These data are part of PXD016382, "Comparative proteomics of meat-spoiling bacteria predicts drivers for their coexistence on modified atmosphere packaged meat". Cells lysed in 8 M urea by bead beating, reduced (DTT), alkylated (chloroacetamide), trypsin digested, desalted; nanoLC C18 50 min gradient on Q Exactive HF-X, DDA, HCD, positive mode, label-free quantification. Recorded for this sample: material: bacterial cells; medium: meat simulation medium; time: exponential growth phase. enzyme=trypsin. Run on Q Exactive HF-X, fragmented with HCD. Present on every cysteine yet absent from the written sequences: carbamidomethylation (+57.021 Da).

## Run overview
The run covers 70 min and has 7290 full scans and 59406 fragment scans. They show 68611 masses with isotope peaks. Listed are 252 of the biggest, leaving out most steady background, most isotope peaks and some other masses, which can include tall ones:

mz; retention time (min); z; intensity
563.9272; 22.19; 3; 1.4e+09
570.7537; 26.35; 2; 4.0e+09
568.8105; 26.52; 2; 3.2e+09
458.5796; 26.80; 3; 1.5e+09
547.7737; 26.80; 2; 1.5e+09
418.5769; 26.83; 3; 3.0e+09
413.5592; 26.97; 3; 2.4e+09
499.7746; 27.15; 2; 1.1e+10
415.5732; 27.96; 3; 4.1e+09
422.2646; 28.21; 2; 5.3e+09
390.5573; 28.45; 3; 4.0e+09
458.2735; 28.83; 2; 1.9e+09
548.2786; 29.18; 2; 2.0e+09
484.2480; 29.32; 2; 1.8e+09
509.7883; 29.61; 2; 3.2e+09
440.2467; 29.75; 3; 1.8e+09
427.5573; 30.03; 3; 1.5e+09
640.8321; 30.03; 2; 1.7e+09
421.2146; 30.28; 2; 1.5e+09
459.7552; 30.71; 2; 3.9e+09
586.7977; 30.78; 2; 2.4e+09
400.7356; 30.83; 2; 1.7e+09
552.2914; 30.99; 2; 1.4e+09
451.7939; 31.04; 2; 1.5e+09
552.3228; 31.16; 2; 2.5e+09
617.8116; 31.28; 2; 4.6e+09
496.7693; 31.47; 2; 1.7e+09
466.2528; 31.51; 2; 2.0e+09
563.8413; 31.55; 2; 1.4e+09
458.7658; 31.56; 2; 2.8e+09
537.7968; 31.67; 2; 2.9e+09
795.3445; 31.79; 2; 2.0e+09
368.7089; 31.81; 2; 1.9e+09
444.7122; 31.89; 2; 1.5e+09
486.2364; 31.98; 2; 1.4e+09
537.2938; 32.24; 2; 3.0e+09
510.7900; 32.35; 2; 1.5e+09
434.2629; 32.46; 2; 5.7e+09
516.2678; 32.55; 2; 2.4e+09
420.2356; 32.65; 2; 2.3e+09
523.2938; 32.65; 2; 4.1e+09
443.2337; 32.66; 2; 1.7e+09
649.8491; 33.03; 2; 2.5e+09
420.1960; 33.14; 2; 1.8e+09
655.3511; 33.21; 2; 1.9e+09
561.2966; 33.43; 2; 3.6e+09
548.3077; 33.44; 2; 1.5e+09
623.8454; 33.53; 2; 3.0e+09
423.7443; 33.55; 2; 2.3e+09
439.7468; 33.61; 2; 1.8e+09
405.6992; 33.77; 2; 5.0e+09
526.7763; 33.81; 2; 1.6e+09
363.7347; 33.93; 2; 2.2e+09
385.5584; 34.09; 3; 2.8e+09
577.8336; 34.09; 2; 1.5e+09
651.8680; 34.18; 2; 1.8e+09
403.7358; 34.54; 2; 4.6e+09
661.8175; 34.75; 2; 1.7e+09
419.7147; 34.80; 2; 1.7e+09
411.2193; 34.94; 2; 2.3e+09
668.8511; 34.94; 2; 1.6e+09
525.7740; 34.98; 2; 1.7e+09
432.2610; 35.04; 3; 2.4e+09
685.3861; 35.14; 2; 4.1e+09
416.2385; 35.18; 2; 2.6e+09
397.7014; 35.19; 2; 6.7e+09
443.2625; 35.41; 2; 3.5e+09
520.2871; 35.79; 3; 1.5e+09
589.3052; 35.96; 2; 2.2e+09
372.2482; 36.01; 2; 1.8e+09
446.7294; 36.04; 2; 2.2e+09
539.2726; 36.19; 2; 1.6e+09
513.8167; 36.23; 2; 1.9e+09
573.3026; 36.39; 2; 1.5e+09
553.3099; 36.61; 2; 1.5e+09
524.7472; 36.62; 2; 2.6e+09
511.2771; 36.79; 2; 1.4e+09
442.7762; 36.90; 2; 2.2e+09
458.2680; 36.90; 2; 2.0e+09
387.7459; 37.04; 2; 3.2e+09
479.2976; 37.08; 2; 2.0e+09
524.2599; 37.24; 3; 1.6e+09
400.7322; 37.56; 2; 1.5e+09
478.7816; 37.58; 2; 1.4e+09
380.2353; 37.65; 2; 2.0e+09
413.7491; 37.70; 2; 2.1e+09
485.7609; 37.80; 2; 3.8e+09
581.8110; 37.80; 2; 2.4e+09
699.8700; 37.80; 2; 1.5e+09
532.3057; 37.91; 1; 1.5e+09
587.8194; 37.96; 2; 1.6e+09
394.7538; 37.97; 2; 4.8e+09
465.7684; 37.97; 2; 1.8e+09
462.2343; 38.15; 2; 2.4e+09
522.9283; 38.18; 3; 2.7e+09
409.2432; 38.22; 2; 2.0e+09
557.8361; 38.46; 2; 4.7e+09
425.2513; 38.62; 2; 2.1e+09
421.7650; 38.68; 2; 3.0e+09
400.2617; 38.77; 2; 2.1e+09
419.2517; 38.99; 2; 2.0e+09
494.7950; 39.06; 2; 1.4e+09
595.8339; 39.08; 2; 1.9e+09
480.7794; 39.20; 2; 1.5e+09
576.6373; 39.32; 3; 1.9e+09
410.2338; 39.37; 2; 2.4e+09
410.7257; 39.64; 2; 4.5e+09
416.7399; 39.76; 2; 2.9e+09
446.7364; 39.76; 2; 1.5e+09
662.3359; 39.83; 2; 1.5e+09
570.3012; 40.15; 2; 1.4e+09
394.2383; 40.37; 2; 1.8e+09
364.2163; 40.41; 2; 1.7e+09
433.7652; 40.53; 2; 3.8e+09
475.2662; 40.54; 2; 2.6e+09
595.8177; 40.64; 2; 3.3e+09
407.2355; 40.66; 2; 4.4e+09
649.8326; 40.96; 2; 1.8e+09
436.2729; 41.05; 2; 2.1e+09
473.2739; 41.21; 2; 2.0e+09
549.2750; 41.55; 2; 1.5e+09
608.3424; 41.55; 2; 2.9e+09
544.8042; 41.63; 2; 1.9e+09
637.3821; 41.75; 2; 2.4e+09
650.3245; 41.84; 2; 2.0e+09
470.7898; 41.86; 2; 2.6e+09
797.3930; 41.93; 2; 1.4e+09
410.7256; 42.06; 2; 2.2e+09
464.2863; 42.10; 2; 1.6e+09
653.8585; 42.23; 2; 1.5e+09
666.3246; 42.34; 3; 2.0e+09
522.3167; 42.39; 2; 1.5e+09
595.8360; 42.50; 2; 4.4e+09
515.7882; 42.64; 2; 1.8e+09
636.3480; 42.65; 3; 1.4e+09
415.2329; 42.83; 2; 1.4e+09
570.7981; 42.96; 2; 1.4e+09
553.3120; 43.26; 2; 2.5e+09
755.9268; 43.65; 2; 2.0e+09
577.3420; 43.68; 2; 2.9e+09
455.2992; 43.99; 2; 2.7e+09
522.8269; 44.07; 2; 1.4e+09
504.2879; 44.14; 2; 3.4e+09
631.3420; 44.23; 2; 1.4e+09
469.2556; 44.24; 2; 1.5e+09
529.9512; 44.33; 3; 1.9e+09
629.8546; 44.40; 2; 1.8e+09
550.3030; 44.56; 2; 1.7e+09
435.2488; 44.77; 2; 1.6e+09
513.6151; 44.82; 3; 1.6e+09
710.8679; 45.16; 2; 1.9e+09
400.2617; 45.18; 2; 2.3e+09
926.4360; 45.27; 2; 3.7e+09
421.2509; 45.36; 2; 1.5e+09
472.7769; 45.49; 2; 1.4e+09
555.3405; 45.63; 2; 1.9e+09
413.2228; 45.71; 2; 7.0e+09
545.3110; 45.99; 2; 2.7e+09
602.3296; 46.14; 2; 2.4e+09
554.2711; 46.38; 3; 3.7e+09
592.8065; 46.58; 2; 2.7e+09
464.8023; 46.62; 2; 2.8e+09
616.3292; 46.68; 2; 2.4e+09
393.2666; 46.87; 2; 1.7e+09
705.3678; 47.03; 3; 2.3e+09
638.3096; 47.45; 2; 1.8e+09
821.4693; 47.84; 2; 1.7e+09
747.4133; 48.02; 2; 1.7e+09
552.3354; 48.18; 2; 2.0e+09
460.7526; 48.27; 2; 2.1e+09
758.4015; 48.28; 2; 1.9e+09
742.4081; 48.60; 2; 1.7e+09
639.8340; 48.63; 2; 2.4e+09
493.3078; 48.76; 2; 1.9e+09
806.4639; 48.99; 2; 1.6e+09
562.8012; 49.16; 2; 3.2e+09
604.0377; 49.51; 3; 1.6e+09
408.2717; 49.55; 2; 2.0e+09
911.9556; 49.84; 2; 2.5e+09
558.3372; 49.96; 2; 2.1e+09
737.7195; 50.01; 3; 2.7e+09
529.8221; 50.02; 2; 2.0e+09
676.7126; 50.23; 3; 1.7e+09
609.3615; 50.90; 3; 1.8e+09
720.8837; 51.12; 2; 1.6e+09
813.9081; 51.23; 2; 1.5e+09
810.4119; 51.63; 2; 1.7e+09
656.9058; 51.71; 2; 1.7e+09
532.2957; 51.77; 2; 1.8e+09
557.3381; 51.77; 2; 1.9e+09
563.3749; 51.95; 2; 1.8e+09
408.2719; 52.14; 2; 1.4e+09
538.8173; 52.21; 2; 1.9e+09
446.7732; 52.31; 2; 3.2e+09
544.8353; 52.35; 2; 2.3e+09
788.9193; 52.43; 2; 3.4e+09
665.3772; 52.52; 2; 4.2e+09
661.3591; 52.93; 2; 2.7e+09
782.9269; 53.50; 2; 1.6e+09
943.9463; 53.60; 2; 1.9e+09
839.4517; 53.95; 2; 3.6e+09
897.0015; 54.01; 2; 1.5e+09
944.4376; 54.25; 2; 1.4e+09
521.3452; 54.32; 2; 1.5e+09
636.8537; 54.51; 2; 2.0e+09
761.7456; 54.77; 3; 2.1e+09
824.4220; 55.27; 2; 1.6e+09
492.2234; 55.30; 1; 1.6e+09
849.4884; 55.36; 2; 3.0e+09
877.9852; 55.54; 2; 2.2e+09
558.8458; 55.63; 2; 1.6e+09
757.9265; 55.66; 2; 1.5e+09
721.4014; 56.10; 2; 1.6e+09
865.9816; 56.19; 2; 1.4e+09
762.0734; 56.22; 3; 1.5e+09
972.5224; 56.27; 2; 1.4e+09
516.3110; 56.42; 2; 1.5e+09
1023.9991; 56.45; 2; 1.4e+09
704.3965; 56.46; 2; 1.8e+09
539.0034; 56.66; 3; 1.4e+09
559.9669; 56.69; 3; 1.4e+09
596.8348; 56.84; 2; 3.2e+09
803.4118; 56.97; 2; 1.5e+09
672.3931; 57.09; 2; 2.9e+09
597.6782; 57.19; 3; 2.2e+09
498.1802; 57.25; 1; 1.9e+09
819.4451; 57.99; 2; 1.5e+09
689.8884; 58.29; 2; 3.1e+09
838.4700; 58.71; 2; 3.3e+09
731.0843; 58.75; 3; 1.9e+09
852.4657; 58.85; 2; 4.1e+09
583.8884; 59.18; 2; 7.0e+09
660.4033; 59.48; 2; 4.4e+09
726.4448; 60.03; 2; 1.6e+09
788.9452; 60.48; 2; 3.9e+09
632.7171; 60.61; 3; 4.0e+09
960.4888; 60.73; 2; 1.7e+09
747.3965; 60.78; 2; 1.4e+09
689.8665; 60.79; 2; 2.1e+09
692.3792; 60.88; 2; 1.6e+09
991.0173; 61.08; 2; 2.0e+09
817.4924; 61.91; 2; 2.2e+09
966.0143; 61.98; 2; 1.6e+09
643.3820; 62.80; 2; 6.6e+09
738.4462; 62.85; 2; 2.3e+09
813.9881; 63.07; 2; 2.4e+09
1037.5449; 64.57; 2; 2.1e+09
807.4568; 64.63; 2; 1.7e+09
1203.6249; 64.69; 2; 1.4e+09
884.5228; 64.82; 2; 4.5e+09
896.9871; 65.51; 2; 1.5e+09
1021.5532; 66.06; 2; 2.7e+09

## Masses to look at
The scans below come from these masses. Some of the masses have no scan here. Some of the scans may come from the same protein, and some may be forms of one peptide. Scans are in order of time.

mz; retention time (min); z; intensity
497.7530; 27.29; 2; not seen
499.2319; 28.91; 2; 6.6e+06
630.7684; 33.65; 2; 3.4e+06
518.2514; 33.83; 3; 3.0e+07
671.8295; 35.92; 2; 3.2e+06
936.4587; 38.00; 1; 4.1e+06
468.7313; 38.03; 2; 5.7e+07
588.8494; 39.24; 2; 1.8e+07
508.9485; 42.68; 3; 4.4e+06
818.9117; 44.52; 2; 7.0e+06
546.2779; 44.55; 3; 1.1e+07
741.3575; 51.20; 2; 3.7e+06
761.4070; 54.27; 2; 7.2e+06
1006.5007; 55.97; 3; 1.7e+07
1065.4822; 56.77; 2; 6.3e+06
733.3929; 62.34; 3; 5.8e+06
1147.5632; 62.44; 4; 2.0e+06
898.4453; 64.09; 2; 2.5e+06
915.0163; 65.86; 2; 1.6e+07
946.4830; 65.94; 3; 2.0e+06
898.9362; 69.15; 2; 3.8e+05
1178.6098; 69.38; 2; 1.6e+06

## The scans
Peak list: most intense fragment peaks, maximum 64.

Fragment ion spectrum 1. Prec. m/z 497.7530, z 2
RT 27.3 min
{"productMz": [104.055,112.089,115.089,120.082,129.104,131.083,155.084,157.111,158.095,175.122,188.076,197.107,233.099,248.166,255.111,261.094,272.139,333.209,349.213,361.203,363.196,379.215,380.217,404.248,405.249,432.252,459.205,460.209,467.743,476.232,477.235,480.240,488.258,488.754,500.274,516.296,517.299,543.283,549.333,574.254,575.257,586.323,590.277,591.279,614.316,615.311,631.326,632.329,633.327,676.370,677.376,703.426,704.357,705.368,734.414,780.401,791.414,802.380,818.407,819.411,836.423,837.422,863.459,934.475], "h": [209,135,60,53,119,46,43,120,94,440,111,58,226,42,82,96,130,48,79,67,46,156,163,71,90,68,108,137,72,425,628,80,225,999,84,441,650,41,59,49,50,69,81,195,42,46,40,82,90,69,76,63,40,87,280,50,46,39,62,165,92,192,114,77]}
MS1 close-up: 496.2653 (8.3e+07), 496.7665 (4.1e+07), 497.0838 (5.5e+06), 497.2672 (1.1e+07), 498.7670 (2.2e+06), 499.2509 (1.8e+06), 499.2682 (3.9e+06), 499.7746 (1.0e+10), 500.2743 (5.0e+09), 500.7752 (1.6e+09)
First choice: MEGQSLTTK [highly likely, 90%]
Assigned peaks: {"y2 +TK": 248.166, "y3 +T": 349.213, "y5 +SL": 549.333, "y7 +GQ": 734.414, "y8 +E": 863.459, "b2 +ME": 261.094, "y1-H2O": 129.104, "a2": 233.099, "precursor-H2O^2": 488.754, "imm. M": 104.055}

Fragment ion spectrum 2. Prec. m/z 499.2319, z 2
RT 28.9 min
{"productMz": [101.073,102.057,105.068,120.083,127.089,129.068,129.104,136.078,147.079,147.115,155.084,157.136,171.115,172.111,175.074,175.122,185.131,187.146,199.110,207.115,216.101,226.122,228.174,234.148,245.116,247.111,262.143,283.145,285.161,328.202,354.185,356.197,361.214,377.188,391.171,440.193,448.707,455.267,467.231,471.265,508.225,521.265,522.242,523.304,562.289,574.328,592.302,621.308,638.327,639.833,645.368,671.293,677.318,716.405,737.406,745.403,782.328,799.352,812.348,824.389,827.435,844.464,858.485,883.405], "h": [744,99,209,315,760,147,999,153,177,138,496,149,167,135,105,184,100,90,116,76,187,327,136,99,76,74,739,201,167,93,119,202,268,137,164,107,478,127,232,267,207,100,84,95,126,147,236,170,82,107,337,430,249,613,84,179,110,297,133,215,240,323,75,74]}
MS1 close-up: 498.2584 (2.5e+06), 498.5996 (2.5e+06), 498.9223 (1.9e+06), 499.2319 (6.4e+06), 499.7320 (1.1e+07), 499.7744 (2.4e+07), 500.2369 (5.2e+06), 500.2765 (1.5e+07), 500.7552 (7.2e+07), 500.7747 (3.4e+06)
First choice: TPQYMSDR [almost certain, 99%]
Assigned peaks: {"y1 +R": 175.122, "y3 +SD": 377.188, "y4 +M": 508.225, "y5 +Y": 671.293, "y6 +Q": 799.352, "y7^2 +P": 448.707, "b2 +TP": 199.110, "y6-NH3": 782.328, "y6-H2O^2": 391.171, "y7-NH3^2": 440.193, "a2": 171.115, "imm. Q": 101.073, "imm. Y": 136.078}
Another precursor seems to contribute: GPQAANVVKD (2+, m/z 499.77): b2 155.084, y2 262.143, b3 283.145, b4 354.185, y3 361.214, y5 574.328, y6 645.368, y7 716.405, b8 737.406, y8 844.464

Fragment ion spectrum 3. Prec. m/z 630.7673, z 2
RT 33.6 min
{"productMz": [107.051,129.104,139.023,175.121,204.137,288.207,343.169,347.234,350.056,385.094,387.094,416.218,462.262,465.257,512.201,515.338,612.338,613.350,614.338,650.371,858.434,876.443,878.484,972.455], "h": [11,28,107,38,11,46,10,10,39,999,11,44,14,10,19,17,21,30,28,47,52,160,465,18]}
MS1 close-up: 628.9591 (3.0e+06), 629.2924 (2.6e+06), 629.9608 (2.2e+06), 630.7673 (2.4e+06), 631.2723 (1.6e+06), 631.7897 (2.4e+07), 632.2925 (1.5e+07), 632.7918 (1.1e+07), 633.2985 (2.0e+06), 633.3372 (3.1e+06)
First choice: unassigned

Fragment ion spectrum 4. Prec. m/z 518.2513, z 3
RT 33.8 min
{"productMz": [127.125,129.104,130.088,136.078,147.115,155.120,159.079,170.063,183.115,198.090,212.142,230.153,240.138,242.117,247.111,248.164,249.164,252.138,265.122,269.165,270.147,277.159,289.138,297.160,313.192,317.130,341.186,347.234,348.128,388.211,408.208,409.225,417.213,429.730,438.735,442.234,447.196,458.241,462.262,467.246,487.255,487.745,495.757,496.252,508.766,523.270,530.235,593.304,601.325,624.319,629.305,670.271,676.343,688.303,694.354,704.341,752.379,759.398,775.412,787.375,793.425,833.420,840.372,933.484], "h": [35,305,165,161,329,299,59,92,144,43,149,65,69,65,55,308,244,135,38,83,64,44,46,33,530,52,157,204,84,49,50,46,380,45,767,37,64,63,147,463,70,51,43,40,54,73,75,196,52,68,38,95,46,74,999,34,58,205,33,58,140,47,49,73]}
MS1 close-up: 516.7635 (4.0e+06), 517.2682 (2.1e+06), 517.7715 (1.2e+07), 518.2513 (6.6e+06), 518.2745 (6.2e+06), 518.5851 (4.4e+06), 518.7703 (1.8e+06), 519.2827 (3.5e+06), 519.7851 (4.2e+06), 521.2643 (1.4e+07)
First choice: EYGSHNLGATNSFR [highly likely, 90%]
Assigned peaks: {"y3 +SFR": 409.225, "y4 +N": 523.270, "y5 +T": 624.319, "y7 +GA": 752.379, "b6-H2O": 670.271, "b8-H2O": 840.372, "a2": 265.122, "imm. Y": 136.078}

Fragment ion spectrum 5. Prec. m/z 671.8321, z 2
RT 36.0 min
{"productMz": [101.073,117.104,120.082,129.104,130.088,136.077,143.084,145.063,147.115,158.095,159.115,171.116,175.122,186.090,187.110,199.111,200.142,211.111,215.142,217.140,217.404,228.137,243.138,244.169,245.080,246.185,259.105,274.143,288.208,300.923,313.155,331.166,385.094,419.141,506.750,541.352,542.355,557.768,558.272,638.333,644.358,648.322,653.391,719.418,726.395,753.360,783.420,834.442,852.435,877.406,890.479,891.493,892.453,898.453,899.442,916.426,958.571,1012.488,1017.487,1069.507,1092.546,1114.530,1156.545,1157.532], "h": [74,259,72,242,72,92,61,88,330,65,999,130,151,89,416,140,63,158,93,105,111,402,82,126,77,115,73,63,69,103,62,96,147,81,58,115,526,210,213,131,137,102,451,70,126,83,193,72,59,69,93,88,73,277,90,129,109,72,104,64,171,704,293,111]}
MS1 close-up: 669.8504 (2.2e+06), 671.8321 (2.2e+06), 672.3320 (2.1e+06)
First choice: SVSGNN[Deamidated]GGYM[Oxidation]IVK [almost certain, 98%]
Assigned peaks: {"y1 +K": 147.115, "y2 +V": 246.185, "y6": 726.395, "y7 +G": 783.420, "y8 +N[Deamidated]": 898.453, "y9 +N": 1012.488, "y9^2": 506.750, "y10 +G": 1069.507, "y11 +S": 1156.545, "b2 +SV": 187.110, "b3 +S": 274.143, "b4 +G": 331.166, "y1-H2O": 129.104, "y1-NH3": 130.088, "y7-CH4SO": 719.418, "y8-CH4SO": 834.442, "y11-CH4SO": 1092.546, "b4-H2O": 313.155, "a2": 159.115, "int. SGN": 259.105, "imm. Y": 136.077}

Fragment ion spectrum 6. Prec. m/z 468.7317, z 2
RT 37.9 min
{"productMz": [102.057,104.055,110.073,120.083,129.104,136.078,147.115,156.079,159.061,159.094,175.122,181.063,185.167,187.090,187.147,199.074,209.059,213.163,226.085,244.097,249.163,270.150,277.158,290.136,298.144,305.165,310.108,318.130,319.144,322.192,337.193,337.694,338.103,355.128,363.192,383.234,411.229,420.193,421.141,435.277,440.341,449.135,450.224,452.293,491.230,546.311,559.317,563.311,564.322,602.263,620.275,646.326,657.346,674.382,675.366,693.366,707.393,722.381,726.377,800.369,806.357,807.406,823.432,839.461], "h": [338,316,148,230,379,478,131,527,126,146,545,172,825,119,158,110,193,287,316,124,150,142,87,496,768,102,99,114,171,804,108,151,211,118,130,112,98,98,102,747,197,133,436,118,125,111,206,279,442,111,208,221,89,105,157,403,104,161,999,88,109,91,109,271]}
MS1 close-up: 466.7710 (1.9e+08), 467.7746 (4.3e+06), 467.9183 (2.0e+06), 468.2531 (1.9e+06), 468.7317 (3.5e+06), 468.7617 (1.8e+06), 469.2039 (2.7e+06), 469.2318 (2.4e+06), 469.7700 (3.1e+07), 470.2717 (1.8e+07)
First choice: ENEELFR [almost certain, 99%]
Assigned peaks: {"y1 +R": 175.122, "y2 +F": 322.192, "y3 +L": 435.277, "y4 +E": 564.322, "y5 +E": 693.366, "y6 +N": 807.406, "b2 +EN": 244.097, "y2-NH3": 305.165, "y4-H2O": 546.311, "b2-H2O": 226.085, "b3-H2O": 355.128, "a1": 102.057, "imm. F": 120.083}

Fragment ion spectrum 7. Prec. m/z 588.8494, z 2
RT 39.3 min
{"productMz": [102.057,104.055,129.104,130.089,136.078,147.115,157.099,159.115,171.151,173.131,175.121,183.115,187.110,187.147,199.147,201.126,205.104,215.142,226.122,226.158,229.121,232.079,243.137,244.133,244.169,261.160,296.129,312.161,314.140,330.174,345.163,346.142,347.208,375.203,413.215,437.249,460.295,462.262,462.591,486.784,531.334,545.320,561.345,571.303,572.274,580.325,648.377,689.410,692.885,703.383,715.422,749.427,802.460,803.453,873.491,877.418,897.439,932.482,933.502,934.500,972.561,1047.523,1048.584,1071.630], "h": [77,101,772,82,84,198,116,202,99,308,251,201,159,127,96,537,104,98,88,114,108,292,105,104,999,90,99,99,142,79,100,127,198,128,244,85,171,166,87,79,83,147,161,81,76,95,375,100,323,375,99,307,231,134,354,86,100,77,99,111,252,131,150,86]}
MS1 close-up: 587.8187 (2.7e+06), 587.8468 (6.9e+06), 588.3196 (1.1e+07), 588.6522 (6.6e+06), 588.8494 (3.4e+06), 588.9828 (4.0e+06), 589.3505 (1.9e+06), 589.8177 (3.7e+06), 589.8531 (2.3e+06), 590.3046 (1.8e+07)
First choice: KGYINLINNK [highly likely, 90%]
Assigned peaks: {"y1 +K": 147.115, "y2 +N": 261.160, "y3 +N": 375.203, "y6 +NLI": 715.422, "y9 +GYI": 1048.584, "b6": 689.410, "y1-H2O": 129.104, "y1-NH3": 130.089, "y2-NH3": 244.133, "imm. Y": 136.078}

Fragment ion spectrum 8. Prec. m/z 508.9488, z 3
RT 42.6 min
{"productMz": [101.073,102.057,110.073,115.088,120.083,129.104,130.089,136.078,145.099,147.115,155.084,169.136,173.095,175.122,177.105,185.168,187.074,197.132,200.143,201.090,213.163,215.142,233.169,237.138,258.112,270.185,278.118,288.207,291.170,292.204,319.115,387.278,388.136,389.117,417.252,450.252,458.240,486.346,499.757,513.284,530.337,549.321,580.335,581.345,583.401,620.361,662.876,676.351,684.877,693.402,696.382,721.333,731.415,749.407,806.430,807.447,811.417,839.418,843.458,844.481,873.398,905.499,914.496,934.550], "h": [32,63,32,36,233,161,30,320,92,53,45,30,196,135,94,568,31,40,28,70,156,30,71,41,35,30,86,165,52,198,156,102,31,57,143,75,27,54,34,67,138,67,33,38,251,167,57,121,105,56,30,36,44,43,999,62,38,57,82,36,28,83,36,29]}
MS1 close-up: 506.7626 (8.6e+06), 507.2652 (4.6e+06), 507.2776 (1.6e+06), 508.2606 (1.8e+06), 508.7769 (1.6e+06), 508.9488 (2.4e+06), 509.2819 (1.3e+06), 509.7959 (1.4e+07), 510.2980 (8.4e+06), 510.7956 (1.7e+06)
First choice: AEYNIKPTGFISGK [highly likely, 90%]
Assigned peaks: {"y1 +K": 147.115, "y3 +SG": 291.170, "y9": 934.550, "y11^2 +NI": 581.345, "y12^2 +Y": 662.876, "b2 +AE": 201.090, "y1-H2O": 129.104, "y1-NH3": 130.089, "a2": 173.095, "imm. E": 102.057, "imm. F": 120.083, "imm. Y": 136.078}
Another precursor seems to contribute: LVGEAVFQR (2+, m/z 509.80): y1 175.122, b2 213.163, b3 270.185, y3 450.252, y4 549.321, y5 620.361, y6 749.407, y7 806.430, y8 905.499

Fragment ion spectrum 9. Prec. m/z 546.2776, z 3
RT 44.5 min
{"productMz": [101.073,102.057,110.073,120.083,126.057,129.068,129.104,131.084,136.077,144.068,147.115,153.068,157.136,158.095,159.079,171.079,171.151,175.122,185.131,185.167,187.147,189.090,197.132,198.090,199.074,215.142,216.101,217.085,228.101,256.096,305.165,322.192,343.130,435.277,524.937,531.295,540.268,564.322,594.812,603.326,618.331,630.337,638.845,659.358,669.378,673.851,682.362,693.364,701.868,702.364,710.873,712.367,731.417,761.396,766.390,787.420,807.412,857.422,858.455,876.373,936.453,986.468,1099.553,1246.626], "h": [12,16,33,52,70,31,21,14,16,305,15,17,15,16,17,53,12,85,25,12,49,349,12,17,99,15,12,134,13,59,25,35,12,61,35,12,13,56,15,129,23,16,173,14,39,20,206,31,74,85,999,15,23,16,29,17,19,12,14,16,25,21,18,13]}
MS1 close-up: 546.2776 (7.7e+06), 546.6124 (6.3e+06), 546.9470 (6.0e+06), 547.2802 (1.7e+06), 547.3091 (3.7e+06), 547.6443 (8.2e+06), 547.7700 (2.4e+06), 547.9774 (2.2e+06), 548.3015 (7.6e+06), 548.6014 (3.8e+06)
Relative to scan 6, the neutral mass is about 700.36 Da heavier. Recurring here: scan 6's y1, y2, y3, y4, y5 and y6.
First choice: DTGSALRENEELFR [almost certain, 99%]
Assigned peaks: {"y1 +R": 175.122, "y2 +F": 322.192, "y3 +L": 435.277, "y4 +E": 564.322, "y5 +E": 693.364, "y6 +N": 807.412, "y7 +E": 936.453, "y9^2 +LR": 603.326, "y10^2 +A": 638.845, "y11^2 +S": 682.362, "y12^2 +G": 710.873, "y13^2 +T": 761.396, "b2 +DT": 217.085, "y1-NH3": 158.095, "y2-NH3": 305.165, "y9-NH3^2": 594.812, "y10-NH3^2": 630.337, "y11-NH3^2": 673.851, "y12-H2O^2": 701.868, "y12-NH3^2": 702.364, "b2-H2O": 199.074, "b3-H2O": 256.096, "b4-H2O": 343.130, "a2": 189.090, "precursor-H2O^3": 540.268, "int. TG-CO": 131.084, "int. AL-CO": 157.136, "int. TG": 159.079, "int. AL": 185.131, "int. GSA-H2O": 198.090, "int. GSA": 216.101, "imm. E": 102.057, "imm. F": 120.083}

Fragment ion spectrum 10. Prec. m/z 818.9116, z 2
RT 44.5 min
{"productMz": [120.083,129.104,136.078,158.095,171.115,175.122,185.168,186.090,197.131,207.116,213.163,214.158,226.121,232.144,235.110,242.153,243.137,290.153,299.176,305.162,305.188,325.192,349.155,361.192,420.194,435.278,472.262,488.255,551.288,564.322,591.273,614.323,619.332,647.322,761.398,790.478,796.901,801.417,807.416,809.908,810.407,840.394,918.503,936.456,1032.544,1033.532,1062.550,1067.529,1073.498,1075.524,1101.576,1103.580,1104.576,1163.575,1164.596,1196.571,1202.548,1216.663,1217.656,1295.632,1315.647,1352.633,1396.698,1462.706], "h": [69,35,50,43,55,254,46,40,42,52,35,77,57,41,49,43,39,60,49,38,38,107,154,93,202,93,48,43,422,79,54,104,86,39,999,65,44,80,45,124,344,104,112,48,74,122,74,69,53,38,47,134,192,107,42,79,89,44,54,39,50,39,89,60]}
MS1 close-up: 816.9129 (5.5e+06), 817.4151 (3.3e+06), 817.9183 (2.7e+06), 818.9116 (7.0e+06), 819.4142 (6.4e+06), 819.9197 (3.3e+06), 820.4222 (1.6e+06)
The same neutral mass as scan 9, in a different charge state and at about the same time. The peaks in common include scan 9's y1, y3, y4, y6, y7 and y13^2.
First choice: DTGSALRENEELFR [highly likely, 90%]
Assigned peaks: {"y1 +R": 175.122, "y3 +LF": 435.278, "y4 +E": 564.322, "y6 +NE": 807.416, "y7 +E": 936.456, "y13^2": 761.398, "b10": 1073.498, "b11 +E": 1202.548, "b13 +LF": 1462.706, "y1-NH3": 158.095, "y2-NH3": 305.162, "y8-NH3": 1075.524, "precursor-H2O^2": 809.908, "imm. F": 120.083}
Another precursor seems to contribute: AFAAITTNTVGEAQSR (2+, m/z 818.93): b3 290.153, b4 361.192, y6 647.322, y11 1163.575

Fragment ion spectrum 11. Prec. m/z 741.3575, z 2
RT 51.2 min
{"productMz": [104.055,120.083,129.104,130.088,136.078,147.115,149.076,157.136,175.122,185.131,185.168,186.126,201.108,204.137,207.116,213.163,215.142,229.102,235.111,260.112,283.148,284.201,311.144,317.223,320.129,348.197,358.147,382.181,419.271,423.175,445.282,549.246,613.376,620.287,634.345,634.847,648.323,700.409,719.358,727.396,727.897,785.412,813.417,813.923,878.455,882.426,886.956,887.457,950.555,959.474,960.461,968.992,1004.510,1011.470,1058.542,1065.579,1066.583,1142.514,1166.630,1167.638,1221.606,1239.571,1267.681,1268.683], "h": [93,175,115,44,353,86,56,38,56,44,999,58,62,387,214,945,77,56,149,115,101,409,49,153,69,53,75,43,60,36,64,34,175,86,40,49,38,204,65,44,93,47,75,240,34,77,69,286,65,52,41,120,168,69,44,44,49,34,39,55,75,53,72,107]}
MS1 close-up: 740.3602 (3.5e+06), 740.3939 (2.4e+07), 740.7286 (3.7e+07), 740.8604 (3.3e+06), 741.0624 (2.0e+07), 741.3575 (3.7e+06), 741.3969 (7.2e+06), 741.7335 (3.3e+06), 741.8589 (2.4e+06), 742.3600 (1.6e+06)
First choice: ELPMEYAVEMNR [highly likely, 90%]
Assigned peaks: {"y1 +R": 175.122, "y5": 648.323, "y6 +A": 719.358, "y7 +Y": 882.426, "y8 +E": 1011.470, "y9 +M": 1142.514, "y10 +P": 1239.571, "y10^2": 620.287, "a2": 215.142, "imm. M": 104.055, "imm. Y": 136.078}

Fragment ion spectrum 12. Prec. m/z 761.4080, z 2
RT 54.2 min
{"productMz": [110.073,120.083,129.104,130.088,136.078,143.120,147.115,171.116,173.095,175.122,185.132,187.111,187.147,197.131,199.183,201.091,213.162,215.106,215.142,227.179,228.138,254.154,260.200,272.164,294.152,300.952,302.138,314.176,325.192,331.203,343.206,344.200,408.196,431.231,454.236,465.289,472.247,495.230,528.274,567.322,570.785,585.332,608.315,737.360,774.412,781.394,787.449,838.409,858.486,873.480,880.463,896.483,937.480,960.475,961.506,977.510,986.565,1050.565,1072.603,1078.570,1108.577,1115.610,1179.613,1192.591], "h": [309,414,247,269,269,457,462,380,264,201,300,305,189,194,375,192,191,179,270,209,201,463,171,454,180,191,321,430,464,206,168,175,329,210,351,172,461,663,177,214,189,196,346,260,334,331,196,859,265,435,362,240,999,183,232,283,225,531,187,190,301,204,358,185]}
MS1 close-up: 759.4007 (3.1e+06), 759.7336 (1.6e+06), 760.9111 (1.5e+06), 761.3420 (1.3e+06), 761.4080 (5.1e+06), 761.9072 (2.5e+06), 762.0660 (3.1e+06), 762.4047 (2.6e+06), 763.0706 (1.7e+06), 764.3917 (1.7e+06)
First choice: GLTAEIVTEISNM[Oxidation]K [almost certain, 99%]
Assigned peaks: {"y1 +K": 147.115, "y2 +M[Oxidation]": 294.152, "y3 +N": 408.196, "y4 +S": 495.230, "y5 +I": 608.315, "y6 +E": 737.360, "y7 +T": 838.409, "y8 +V": 937.480, "y9 +I": 1050.565, "y10 +E": 1179.613, "b2 +GL": 171.116, "b3 +T": 272.164, "b4 +A": 343.206, "b5 +E": 472.247, "b6 +I": 585.332, "y1-H2O": 129.104, "y1-NH3": 130.088, "y3-CH4SO": 344.200, "y4-CH4SO": 431.231, "y7-CH4SO": 774.412, "y8-CH4SO": 873.480, "y9-CH4SO": 986.565, "y10-CH4SO": 1115.610, "b3-H2O": 254.154, "b4-H2O": 325.192, "b5-H2O": 454.236, "b6-H2O": 567.322, "b9-H2O": 896.483, "a2": 143.120, "int. TA": 173.095, "int. LT-CO": 187.147, "int. LT-H2O": 197.131, "int. AE": 201.091, "int. IV": 213.162, "int. LT": 215.142, "int. TAE": 302.138, "int. AEI": 314.176}

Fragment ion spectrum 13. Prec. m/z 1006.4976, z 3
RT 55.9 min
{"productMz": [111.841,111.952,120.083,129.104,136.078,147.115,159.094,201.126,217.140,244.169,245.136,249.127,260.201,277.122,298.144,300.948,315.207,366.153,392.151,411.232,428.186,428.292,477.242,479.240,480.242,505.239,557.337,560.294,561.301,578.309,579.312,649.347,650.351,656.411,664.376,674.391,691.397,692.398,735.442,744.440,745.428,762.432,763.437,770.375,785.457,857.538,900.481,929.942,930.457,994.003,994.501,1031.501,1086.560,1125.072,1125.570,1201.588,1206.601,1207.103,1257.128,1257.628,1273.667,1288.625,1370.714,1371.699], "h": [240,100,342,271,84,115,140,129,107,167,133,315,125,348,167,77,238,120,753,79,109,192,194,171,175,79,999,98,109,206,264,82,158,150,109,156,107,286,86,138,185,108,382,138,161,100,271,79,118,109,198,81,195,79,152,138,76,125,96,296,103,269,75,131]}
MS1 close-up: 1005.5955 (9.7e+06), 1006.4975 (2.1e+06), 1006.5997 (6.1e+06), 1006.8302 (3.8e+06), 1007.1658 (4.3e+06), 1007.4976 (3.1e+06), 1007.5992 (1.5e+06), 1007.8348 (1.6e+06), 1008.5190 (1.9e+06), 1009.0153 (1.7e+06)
First choice: FEDITYYVKPSEGTVSDWDEVPAEIK [almost certain, 99%]
Assigned peaks: {"y1 +K": 147.115, "y2 +I": 260.201, "y5 +PAE": 557.337, "y6 +V": 656.411, "y7 +E": 785.457, "y8 +D": 900.481, "y9 +W": 1086.560, "y10 +D": 1201.588, "y11 +S": 1288.625, "y18^2": 994.003, "y20^2 +YV": 1125.072, "y21^2 +Y": 1206.601, "y22^2 +T": 1257.128, "b2 +FE": 277.122, "b3 +D": 392.151, "b4 +I": 505.239, "y1-H2O": 129.104, "a2": 249.127, "a4": 477.242, "int. TV": 201.126, "int. PAE": 298.144, "int. PAEI": 411.232, "int. TYY": 428.186, "imm. F": 120.083, "imm. Y": 136.078, "imm. W": 159.094, "y18^2 13C": 994.501, "y20^2 13C": 1125.570, "y21^2 13C": 1207.103}

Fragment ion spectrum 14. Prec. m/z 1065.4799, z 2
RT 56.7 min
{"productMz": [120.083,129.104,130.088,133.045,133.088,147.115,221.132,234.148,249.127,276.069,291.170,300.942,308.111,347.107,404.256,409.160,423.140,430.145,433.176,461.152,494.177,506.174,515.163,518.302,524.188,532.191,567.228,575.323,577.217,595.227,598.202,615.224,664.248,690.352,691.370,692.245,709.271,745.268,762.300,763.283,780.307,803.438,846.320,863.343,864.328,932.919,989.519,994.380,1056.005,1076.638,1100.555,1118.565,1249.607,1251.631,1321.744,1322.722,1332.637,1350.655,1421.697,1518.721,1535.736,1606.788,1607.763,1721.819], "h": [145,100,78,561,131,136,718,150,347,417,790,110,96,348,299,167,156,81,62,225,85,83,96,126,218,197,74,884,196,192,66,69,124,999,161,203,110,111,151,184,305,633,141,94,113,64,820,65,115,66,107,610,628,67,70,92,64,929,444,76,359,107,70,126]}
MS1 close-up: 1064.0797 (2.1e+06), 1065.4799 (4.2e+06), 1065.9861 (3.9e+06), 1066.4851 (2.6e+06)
First choice: TFCDANATMEWIDGNIGSK [almost certain, 99%]
Assigned peaks: {"y1 +K": 147.115, "y2 +S": 234.148, "y3 +G": 291.170, "y4 +I": 404.256, "y5 +N": 518.302, "y6 +G": 575.323, "y7 +D": 690.352, "y8 +I": 803.438, "y9 +W": 989.519, "y10 +E": 1118.565, "y11 +M": 1249.607, "y12 +T": 1350.655, "y13 +A": 1421.697, "y14 +N": 1535.736, "y15 +A": 1606.788, "y16 +D": 1721.819, "b2 +TF": 249.127, "b3 +C": 409.160, "b4 +D": 524.188, "b5 +A": 595.227, "b6 +N": 709.271, "b7 +A": 780.307, "y1-H2O": 129.104, "y1-NH3": 130.088, "y10-H2O": 1100.555, "y12-H2O": 1332.637, "y14-NH3": 1518.721, "b4-H2O": 506.174, "b5-H2O": 577.217, "b6-NH3": 692.245, "b7-H2O": 762.300, "b7-NH3": 763.283, "b8-H2O": 863.343, "b8-NH3": 864.328, "a2": 221.132, "a5": 567.228, "int. CD": 276.069, "int. FC": 308.111, "int. CDA": 347.107, "int. FCD": 423.140, "int. CDAN": 461.152, "int. FCDA": 494.177, "imm. F": 120.083, "imm. C(cam)": 133.045}

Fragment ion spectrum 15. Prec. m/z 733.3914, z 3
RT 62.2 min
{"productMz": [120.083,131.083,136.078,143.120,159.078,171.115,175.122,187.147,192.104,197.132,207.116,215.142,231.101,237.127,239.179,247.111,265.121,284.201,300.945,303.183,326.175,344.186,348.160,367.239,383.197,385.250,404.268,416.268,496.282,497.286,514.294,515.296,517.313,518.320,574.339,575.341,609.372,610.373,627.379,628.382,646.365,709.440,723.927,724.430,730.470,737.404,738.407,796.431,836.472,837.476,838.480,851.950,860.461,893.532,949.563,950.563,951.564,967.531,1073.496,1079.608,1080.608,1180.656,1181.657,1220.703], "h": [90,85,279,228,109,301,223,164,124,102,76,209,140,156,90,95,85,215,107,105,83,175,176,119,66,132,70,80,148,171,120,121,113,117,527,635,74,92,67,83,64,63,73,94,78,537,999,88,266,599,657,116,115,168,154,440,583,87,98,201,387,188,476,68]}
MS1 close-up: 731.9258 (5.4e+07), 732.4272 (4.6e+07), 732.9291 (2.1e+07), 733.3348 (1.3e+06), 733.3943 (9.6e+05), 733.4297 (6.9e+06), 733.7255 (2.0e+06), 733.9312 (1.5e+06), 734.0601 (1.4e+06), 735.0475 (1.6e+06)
First choice: YTTIQNWANNVYNLVTKR [highly likely, 90%]
Assigned peaks: {"y1 +R": 175.122, "y3 +TK": 404.268, "y6 +NLV": 730.470, "y7 +Y": 893.532, "y10 +NNV": 1220.703, "y11^2 +A": 646.365, "y13^2 +NW": 796.431, "y14^2 +Q": 860.461, "y16^2 +TI": 967.531, "b2 +YT": 265.121, "y14-NH3^2": 851.950, "b2-H2O": 247.111, "b3-H2O": 348.160, "a2": 237.127, "imm. Y": 136.078}
Another precursor seems to contribute: GLLTELVYGTIQR (2+, m/z 731.93): b2 171.115, b3 284.201, y2 303.183, b4 385.250, y3 416.268, b5 514.294, y4 517.313, y5 574.339, b6 627.379, y6 737.404, y7 836.472, y8 949.563

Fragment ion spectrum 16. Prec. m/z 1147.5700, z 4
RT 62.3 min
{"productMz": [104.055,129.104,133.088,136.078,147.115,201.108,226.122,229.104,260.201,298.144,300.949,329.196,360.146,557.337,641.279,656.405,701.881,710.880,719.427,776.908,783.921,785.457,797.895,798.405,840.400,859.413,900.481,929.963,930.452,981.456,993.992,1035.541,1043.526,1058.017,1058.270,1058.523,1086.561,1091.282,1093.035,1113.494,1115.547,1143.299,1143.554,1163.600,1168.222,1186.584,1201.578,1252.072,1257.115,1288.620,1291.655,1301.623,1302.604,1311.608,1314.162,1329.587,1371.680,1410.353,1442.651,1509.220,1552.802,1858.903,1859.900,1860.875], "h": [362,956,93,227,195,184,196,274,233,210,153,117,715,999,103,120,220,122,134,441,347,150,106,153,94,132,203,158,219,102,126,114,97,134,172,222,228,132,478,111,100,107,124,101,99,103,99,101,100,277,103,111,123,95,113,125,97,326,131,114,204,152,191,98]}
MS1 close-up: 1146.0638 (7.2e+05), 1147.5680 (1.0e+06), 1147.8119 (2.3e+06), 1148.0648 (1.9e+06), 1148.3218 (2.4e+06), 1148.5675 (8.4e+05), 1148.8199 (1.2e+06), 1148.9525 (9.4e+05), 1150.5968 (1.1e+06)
Relative to scan 13, the neutral mass is about 1569.78 Da heavier. The peaks in common include scan 13's y6, y7, y8, y9, y10, y11, y18^2 and y22^2.
First choice: MPMPQWGGDLSELKFEDITYYVKPSEGTVSDWDEVPAEIK [highly likely, 90%]
Assigned peaks: {"y1 +K": 147.115, "y2 +I": 260.201, "y5 +PAE": 557.337, "y6 +V": 656.405, "y7 +E": 785.457, "y8 +D": 900.481, "y9 +W": 1086.561, "y10 +D": 1201.578, "y11 +S": 1288.620, "y17": 1858.903, "y17^2": 929.963, "y18^2 +K": 993.992, "y19^2 +V": 1043.526, "y22^2 +TYY": 1257.115, "y26^2": 1509.220, "b2 +MP": 229.104, "b3 +M": 360.146, "b10": 1113.494, "b12 +SE": 1329.587, "b13 +L": 1442.651, "b15^2 +KF": 859.413, "b17^2 +ED": 981.456, "y1-H2O": 129.104, "a2": 201.108, "precursor-NH3^4": 1143.299, "int. PQ": 226.122, "int. PAE": 298.144, "int. PQWGGD": 641.279, "imm. M": 104.055, "imm. Y": 136.078, "precursor-NH3^4 13C": 1143.554, "y17 13C": 1859.900}

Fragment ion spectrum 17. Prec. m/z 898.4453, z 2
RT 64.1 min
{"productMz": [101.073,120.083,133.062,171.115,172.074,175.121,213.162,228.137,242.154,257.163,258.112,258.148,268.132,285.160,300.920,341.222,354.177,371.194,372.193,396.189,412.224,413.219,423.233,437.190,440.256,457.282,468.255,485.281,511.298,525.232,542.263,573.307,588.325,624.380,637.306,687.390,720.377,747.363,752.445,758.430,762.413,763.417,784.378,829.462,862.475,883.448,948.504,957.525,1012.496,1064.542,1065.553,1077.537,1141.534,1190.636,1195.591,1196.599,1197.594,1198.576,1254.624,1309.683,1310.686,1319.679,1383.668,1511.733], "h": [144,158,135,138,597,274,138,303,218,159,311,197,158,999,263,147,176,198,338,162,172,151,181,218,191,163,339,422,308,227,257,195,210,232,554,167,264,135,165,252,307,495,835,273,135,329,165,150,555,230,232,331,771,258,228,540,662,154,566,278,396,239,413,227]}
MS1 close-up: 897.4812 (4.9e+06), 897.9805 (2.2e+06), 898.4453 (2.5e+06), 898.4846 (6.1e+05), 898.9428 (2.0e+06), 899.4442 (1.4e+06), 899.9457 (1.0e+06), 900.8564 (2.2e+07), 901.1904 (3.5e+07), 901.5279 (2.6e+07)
First choice: NGLQELEEVFSLM[Oxidation]DR [almost certain, 99%]
Assigned peaks: {"y1 +R": 175.121, "y3 +M[Oxidation]D": 437.190, "y5 +SL": 637.306, "y6 +F": 784.378, "y7 +V": 883.448, "y9 +EE": 1141.534, "y10 +L": 1254.624, "y11 +E": 1383.668, "y12 +Q": 1511.733, "b2 +NG": 172.074, "b3 +L": 285.160, "b4 +Q": 413.219, "b5 +E": 542.263, "y5-CH4SO": 573.307, "y6-CH4SO": 720.377, "y9-CH4SO": 1077.537, "y12-H2O^2": 747.363, "b3-NH3": 268.132, "b4-NH3": 396.189, "b5-NH3": 525.232, "a3": 257.163, "int. GL": 171.115, "int. LQ": 242.154, "int. QE": 258.112, "imm. Q": 101.073, "imm. F": 120.083}

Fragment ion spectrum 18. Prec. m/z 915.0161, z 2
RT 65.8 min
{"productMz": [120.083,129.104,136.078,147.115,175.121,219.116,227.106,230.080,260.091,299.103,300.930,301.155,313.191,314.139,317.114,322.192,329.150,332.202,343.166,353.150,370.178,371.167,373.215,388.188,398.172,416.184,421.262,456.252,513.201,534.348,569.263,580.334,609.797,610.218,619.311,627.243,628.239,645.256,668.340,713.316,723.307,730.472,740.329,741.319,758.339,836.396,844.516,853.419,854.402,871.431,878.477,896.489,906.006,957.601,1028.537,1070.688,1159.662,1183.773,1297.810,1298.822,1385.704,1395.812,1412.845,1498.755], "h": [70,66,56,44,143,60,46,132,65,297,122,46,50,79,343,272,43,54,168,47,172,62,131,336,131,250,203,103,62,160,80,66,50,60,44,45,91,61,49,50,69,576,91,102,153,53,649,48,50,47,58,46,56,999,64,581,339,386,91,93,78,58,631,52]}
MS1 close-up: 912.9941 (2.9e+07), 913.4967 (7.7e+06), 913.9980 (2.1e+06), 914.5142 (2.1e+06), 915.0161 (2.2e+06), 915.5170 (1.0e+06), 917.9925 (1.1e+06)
First choice: no reliable match

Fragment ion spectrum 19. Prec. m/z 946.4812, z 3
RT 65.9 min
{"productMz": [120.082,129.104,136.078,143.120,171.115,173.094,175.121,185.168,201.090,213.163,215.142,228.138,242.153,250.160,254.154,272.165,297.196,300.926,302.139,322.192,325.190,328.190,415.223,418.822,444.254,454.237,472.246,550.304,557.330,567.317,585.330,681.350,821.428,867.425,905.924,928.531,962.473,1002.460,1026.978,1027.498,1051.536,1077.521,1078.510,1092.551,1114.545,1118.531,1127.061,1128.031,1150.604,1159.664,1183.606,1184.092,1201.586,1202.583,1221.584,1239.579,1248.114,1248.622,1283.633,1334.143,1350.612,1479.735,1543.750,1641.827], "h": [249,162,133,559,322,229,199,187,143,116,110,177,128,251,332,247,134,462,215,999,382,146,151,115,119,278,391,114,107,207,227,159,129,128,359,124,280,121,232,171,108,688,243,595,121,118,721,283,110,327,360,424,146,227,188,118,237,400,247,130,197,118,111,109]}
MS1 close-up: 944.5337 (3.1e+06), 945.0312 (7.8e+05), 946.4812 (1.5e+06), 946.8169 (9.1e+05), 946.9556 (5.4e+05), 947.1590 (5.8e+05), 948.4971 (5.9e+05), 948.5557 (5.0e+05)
Against scan 12, this peptide measures about 1315.62 Da heavier. Shared peaks include scan 12's b2, b3, b5 and b6.
First choice: GLTAEIVTEISNMKEEPQWMLDFR [almost certain, 99%]
Assigned peaks: {"y1 +R": 175.121, "y2 +F": 322.192, "y4 +LD": 550.304, "y5 +M": 681.350, "y6 +W": 867.425, "y8 +PQ": 1092.551, "y9 +E": 1221.584, "y10 +E": 1350.612, "y14^2": 905.924, "y15^2 +I": 962.473, "y16^2 +E": 1026.978, "y17^2 +T": 1077.521, "y18^2 +V": 1127.061, "y19^2 +I": 1183.606, "y20^2 +E": 1248.114, "y21^2 +A": 1283.633, "y22^2 +T": 1334.143, "b2 +GL": 171.115, "b3 +T": 272.165, "b5 +AE": 472.246, "b6 +I": 585.330, "y18-NH3^2": 1118.531, "y20-NH3^2": 1239.579, "b3-H2O": 254.154, "b4-H2O": 325.190, "b5-H2O": 454.237, "b6-H2O": 567.317, "a2": 143.120, "int. TA": 173.094, "int. IV-CO": 185.168, "int. AE": 201.090, "int. IV": 213.163, "int. LT": 215.142, "int. TAE": 302.139, "int. LTAE": 415.223, "imm. F": 120.082, "y20^2 13C": 1248.622}

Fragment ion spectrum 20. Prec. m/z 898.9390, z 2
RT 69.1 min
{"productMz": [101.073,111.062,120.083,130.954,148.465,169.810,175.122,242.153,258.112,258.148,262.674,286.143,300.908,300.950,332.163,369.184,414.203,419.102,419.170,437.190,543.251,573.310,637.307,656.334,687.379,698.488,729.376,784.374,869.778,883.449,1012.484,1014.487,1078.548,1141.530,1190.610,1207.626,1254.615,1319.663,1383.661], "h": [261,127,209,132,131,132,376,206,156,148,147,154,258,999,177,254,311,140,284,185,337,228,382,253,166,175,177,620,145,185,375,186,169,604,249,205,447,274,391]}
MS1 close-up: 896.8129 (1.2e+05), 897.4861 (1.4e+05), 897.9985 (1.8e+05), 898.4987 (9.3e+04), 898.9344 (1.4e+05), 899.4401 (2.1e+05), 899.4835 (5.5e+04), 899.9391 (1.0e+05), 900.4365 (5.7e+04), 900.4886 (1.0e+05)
Against scan 17, the neutral mass is about 0.99 Da heavier. Shared peaks include scan 17's y1, y3, y5, y6, y7, y9, y10 and y11. Shifted by that mass: scan 17's b3 to 286.143, b4 to 414.203, b5 to 543.251.
First choice: N[Deamidated]GLQELEEVFSLM[Oxidation]DR [almost certain, 98%]
Assigned peaks: {"y1 +R": 175.122, "y3 +M[Oxidation]D": 437.190, "y5 +SL": 637.307, "y6 +F": 784.374, "y7 +V": 883.449, "y8 +E": 1012.484, "y9 +E": 1141.530, "y10 +L": 1254.615, "y11 +E": 1383.661, "b3 +N[Deamidated]GL": 286.143, "b4 +Q": 414.203, "b5 +E": 543.251, "b6 +L": 656.334, "y3-H2O": 419.170, "y11-CH4SO": 1319.663, "a3": 258.148, "int. LQ": 242.153, "int. QE": 258.112, "imm. Q": 101.073, "imm. F": 120.083}

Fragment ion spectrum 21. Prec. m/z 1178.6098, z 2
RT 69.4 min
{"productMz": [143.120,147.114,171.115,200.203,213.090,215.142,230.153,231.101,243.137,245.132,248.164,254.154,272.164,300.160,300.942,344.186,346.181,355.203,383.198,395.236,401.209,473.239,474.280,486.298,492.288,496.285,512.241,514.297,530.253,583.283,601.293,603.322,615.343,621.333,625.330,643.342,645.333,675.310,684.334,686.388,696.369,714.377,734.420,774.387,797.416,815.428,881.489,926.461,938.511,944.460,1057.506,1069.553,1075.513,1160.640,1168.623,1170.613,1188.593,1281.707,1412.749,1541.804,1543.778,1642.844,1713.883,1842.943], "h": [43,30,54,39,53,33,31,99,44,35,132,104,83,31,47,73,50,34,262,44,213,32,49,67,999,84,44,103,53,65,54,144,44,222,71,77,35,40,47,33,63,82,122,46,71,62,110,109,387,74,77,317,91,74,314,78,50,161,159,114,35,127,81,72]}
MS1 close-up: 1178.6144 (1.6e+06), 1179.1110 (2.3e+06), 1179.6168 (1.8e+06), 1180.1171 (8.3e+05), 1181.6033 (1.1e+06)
First choice: GLTEIEATEMIVMGFIEPFTK [almost certain, 99%]
Assigned peaks: {"y1 +K": 147.114, "y2 +T": 248.164, "y3 +F": 395.236, "y4 +P": 492.288, "y5 +E": 621.333, "y6 +I": 734.420, "y7 +F": 881.489, "y8 +G": 938.511, "y9 +M": 1069.553, "y10 +V": 1168.623, "y11 +I": 1281.707, "y12 +M": 1412.749, "y13 +E": 1541.804, "y14 +T": 1642.844, "y15 +A": 1713.883, "y16 +E": 1842.943, "b2 +GL": 171.115, "b3 +T": 272.164, "b4 +E": 401.209, "b5 +I": 514.297, "b6 +E": 643.342, "b7 +A": 714.377, "b8 +T": 815.428, "b10 +EM": 1075.513, "b11 +I": 1188.593, "y2-H2O": 230.153, "y4-H2O": 474.280, "y5-H2O": 603.322, "b3-H2O": 254.154, "b4-H2O": 383.198, "b5-H2O": 496.285, "b6-H2O": 625.330, "b7-H2O": 696.369, "b8-H2O": 797.416, "b9-H2O": 926.461, "b10-H2O": 1057.506, "a2": 143.120, "a5": 486.298, "a6": 615.343, "int. TE-H2O": 213.090, "int. LT": 215.142, "int. TE": 231.101, "int. EI": 243.137, "int. PF": 245.132, "int. LTE": 344.186, "int. PFT": 346.181}

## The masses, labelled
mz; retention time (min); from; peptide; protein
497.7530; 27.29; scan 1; MEGQSLTTK; Type VII secretion system protein EssD-like domain-containing protein (A0A2X0RVZ4)
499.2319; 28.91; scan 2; TPQYMSDR; dgaF
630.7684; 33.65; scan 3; unknown; -
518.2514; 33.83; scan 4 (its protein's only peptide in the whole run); EYGSHNLGATNSFR; plsY (rests on one peptide)
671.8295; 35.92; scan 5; SVSGNN[Deamidated]GGYM[Oxidation]IVK; Transcriptional regulator (A0A1D2LFT7)
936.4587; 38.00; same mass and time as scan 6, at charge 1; ENEELFR; sufB
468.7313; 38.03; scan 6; ENEELFR; sufB
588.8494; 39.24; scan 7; KGYINLINNK; yydK
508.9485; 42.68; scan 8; AEYNIKPTGFISGK; Type VII secretion system protein EssD-like domain-containing protein (A0A2X0RVZ4)
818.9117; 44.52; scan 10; DTGSALRENEELFR; sufB
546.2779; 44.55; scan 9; DTGSALRENEELFR; sufB
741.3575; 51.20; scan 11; ELPMEYAVEMNR; sufB
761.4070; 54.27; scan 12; GLTAEIVTEISNM[Oxidation]K; sufB
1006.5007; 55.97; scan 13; FEDITYYVKPSEGTVSDWDEVPAEIK; sufB
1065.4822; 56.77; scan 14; TFCDANATMEWIDGNIGSK; sufB
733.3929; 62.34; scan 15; YTTIQNWANNVYNLVTKR; sufB
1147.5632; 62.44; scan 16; MPMPQWGGDLSELKFEDITYYVKPSEGTVSDWDEVPAEIK; sufB
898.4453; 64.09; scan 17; NGLQELEEVFSLM[Oxidation]DR; Transcriptional regulator (A0A1D2LFT7)
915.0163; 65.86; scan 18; unknown; -
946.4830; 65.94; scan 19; GLTAEIVTEISNMKEEPQWMLDFR; sufB
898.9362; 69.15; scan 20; N[Deamidated]GLQELEEVFSLM[Oxidation]DR; Transcriptional regulator (A0A1D2LFT7)
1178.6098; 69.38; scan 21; GLTEIEATEMIVMGFIEPFTK; sufB

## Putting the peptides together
- Scans 1 and 8: 2 peptides of Type VII secretion system protein EssD-like domain-containing protein (BTBSAS_10176, A0A2X0RVZ4). These scans cover residues 128-141 and 216-224 of its 237 residues.
- Scans 5, 17 and 20: 2 peptides of Transcriptional regulator (CNY62_10265, A0A1D2LFT7). These scans cover residues 57-69 and 109-123 of its 166 residues.
- Scans 6, 9, 10, 11, 12, 13, 14, 15, 16, 19 and 21: 10 peptides of Fe-S cluster assembly protein SufB (sufB, A0A1D2KL64). These scans cover residues 28-51, 61-100, 145-158, 258-294 and 422-454 of its 465 residues.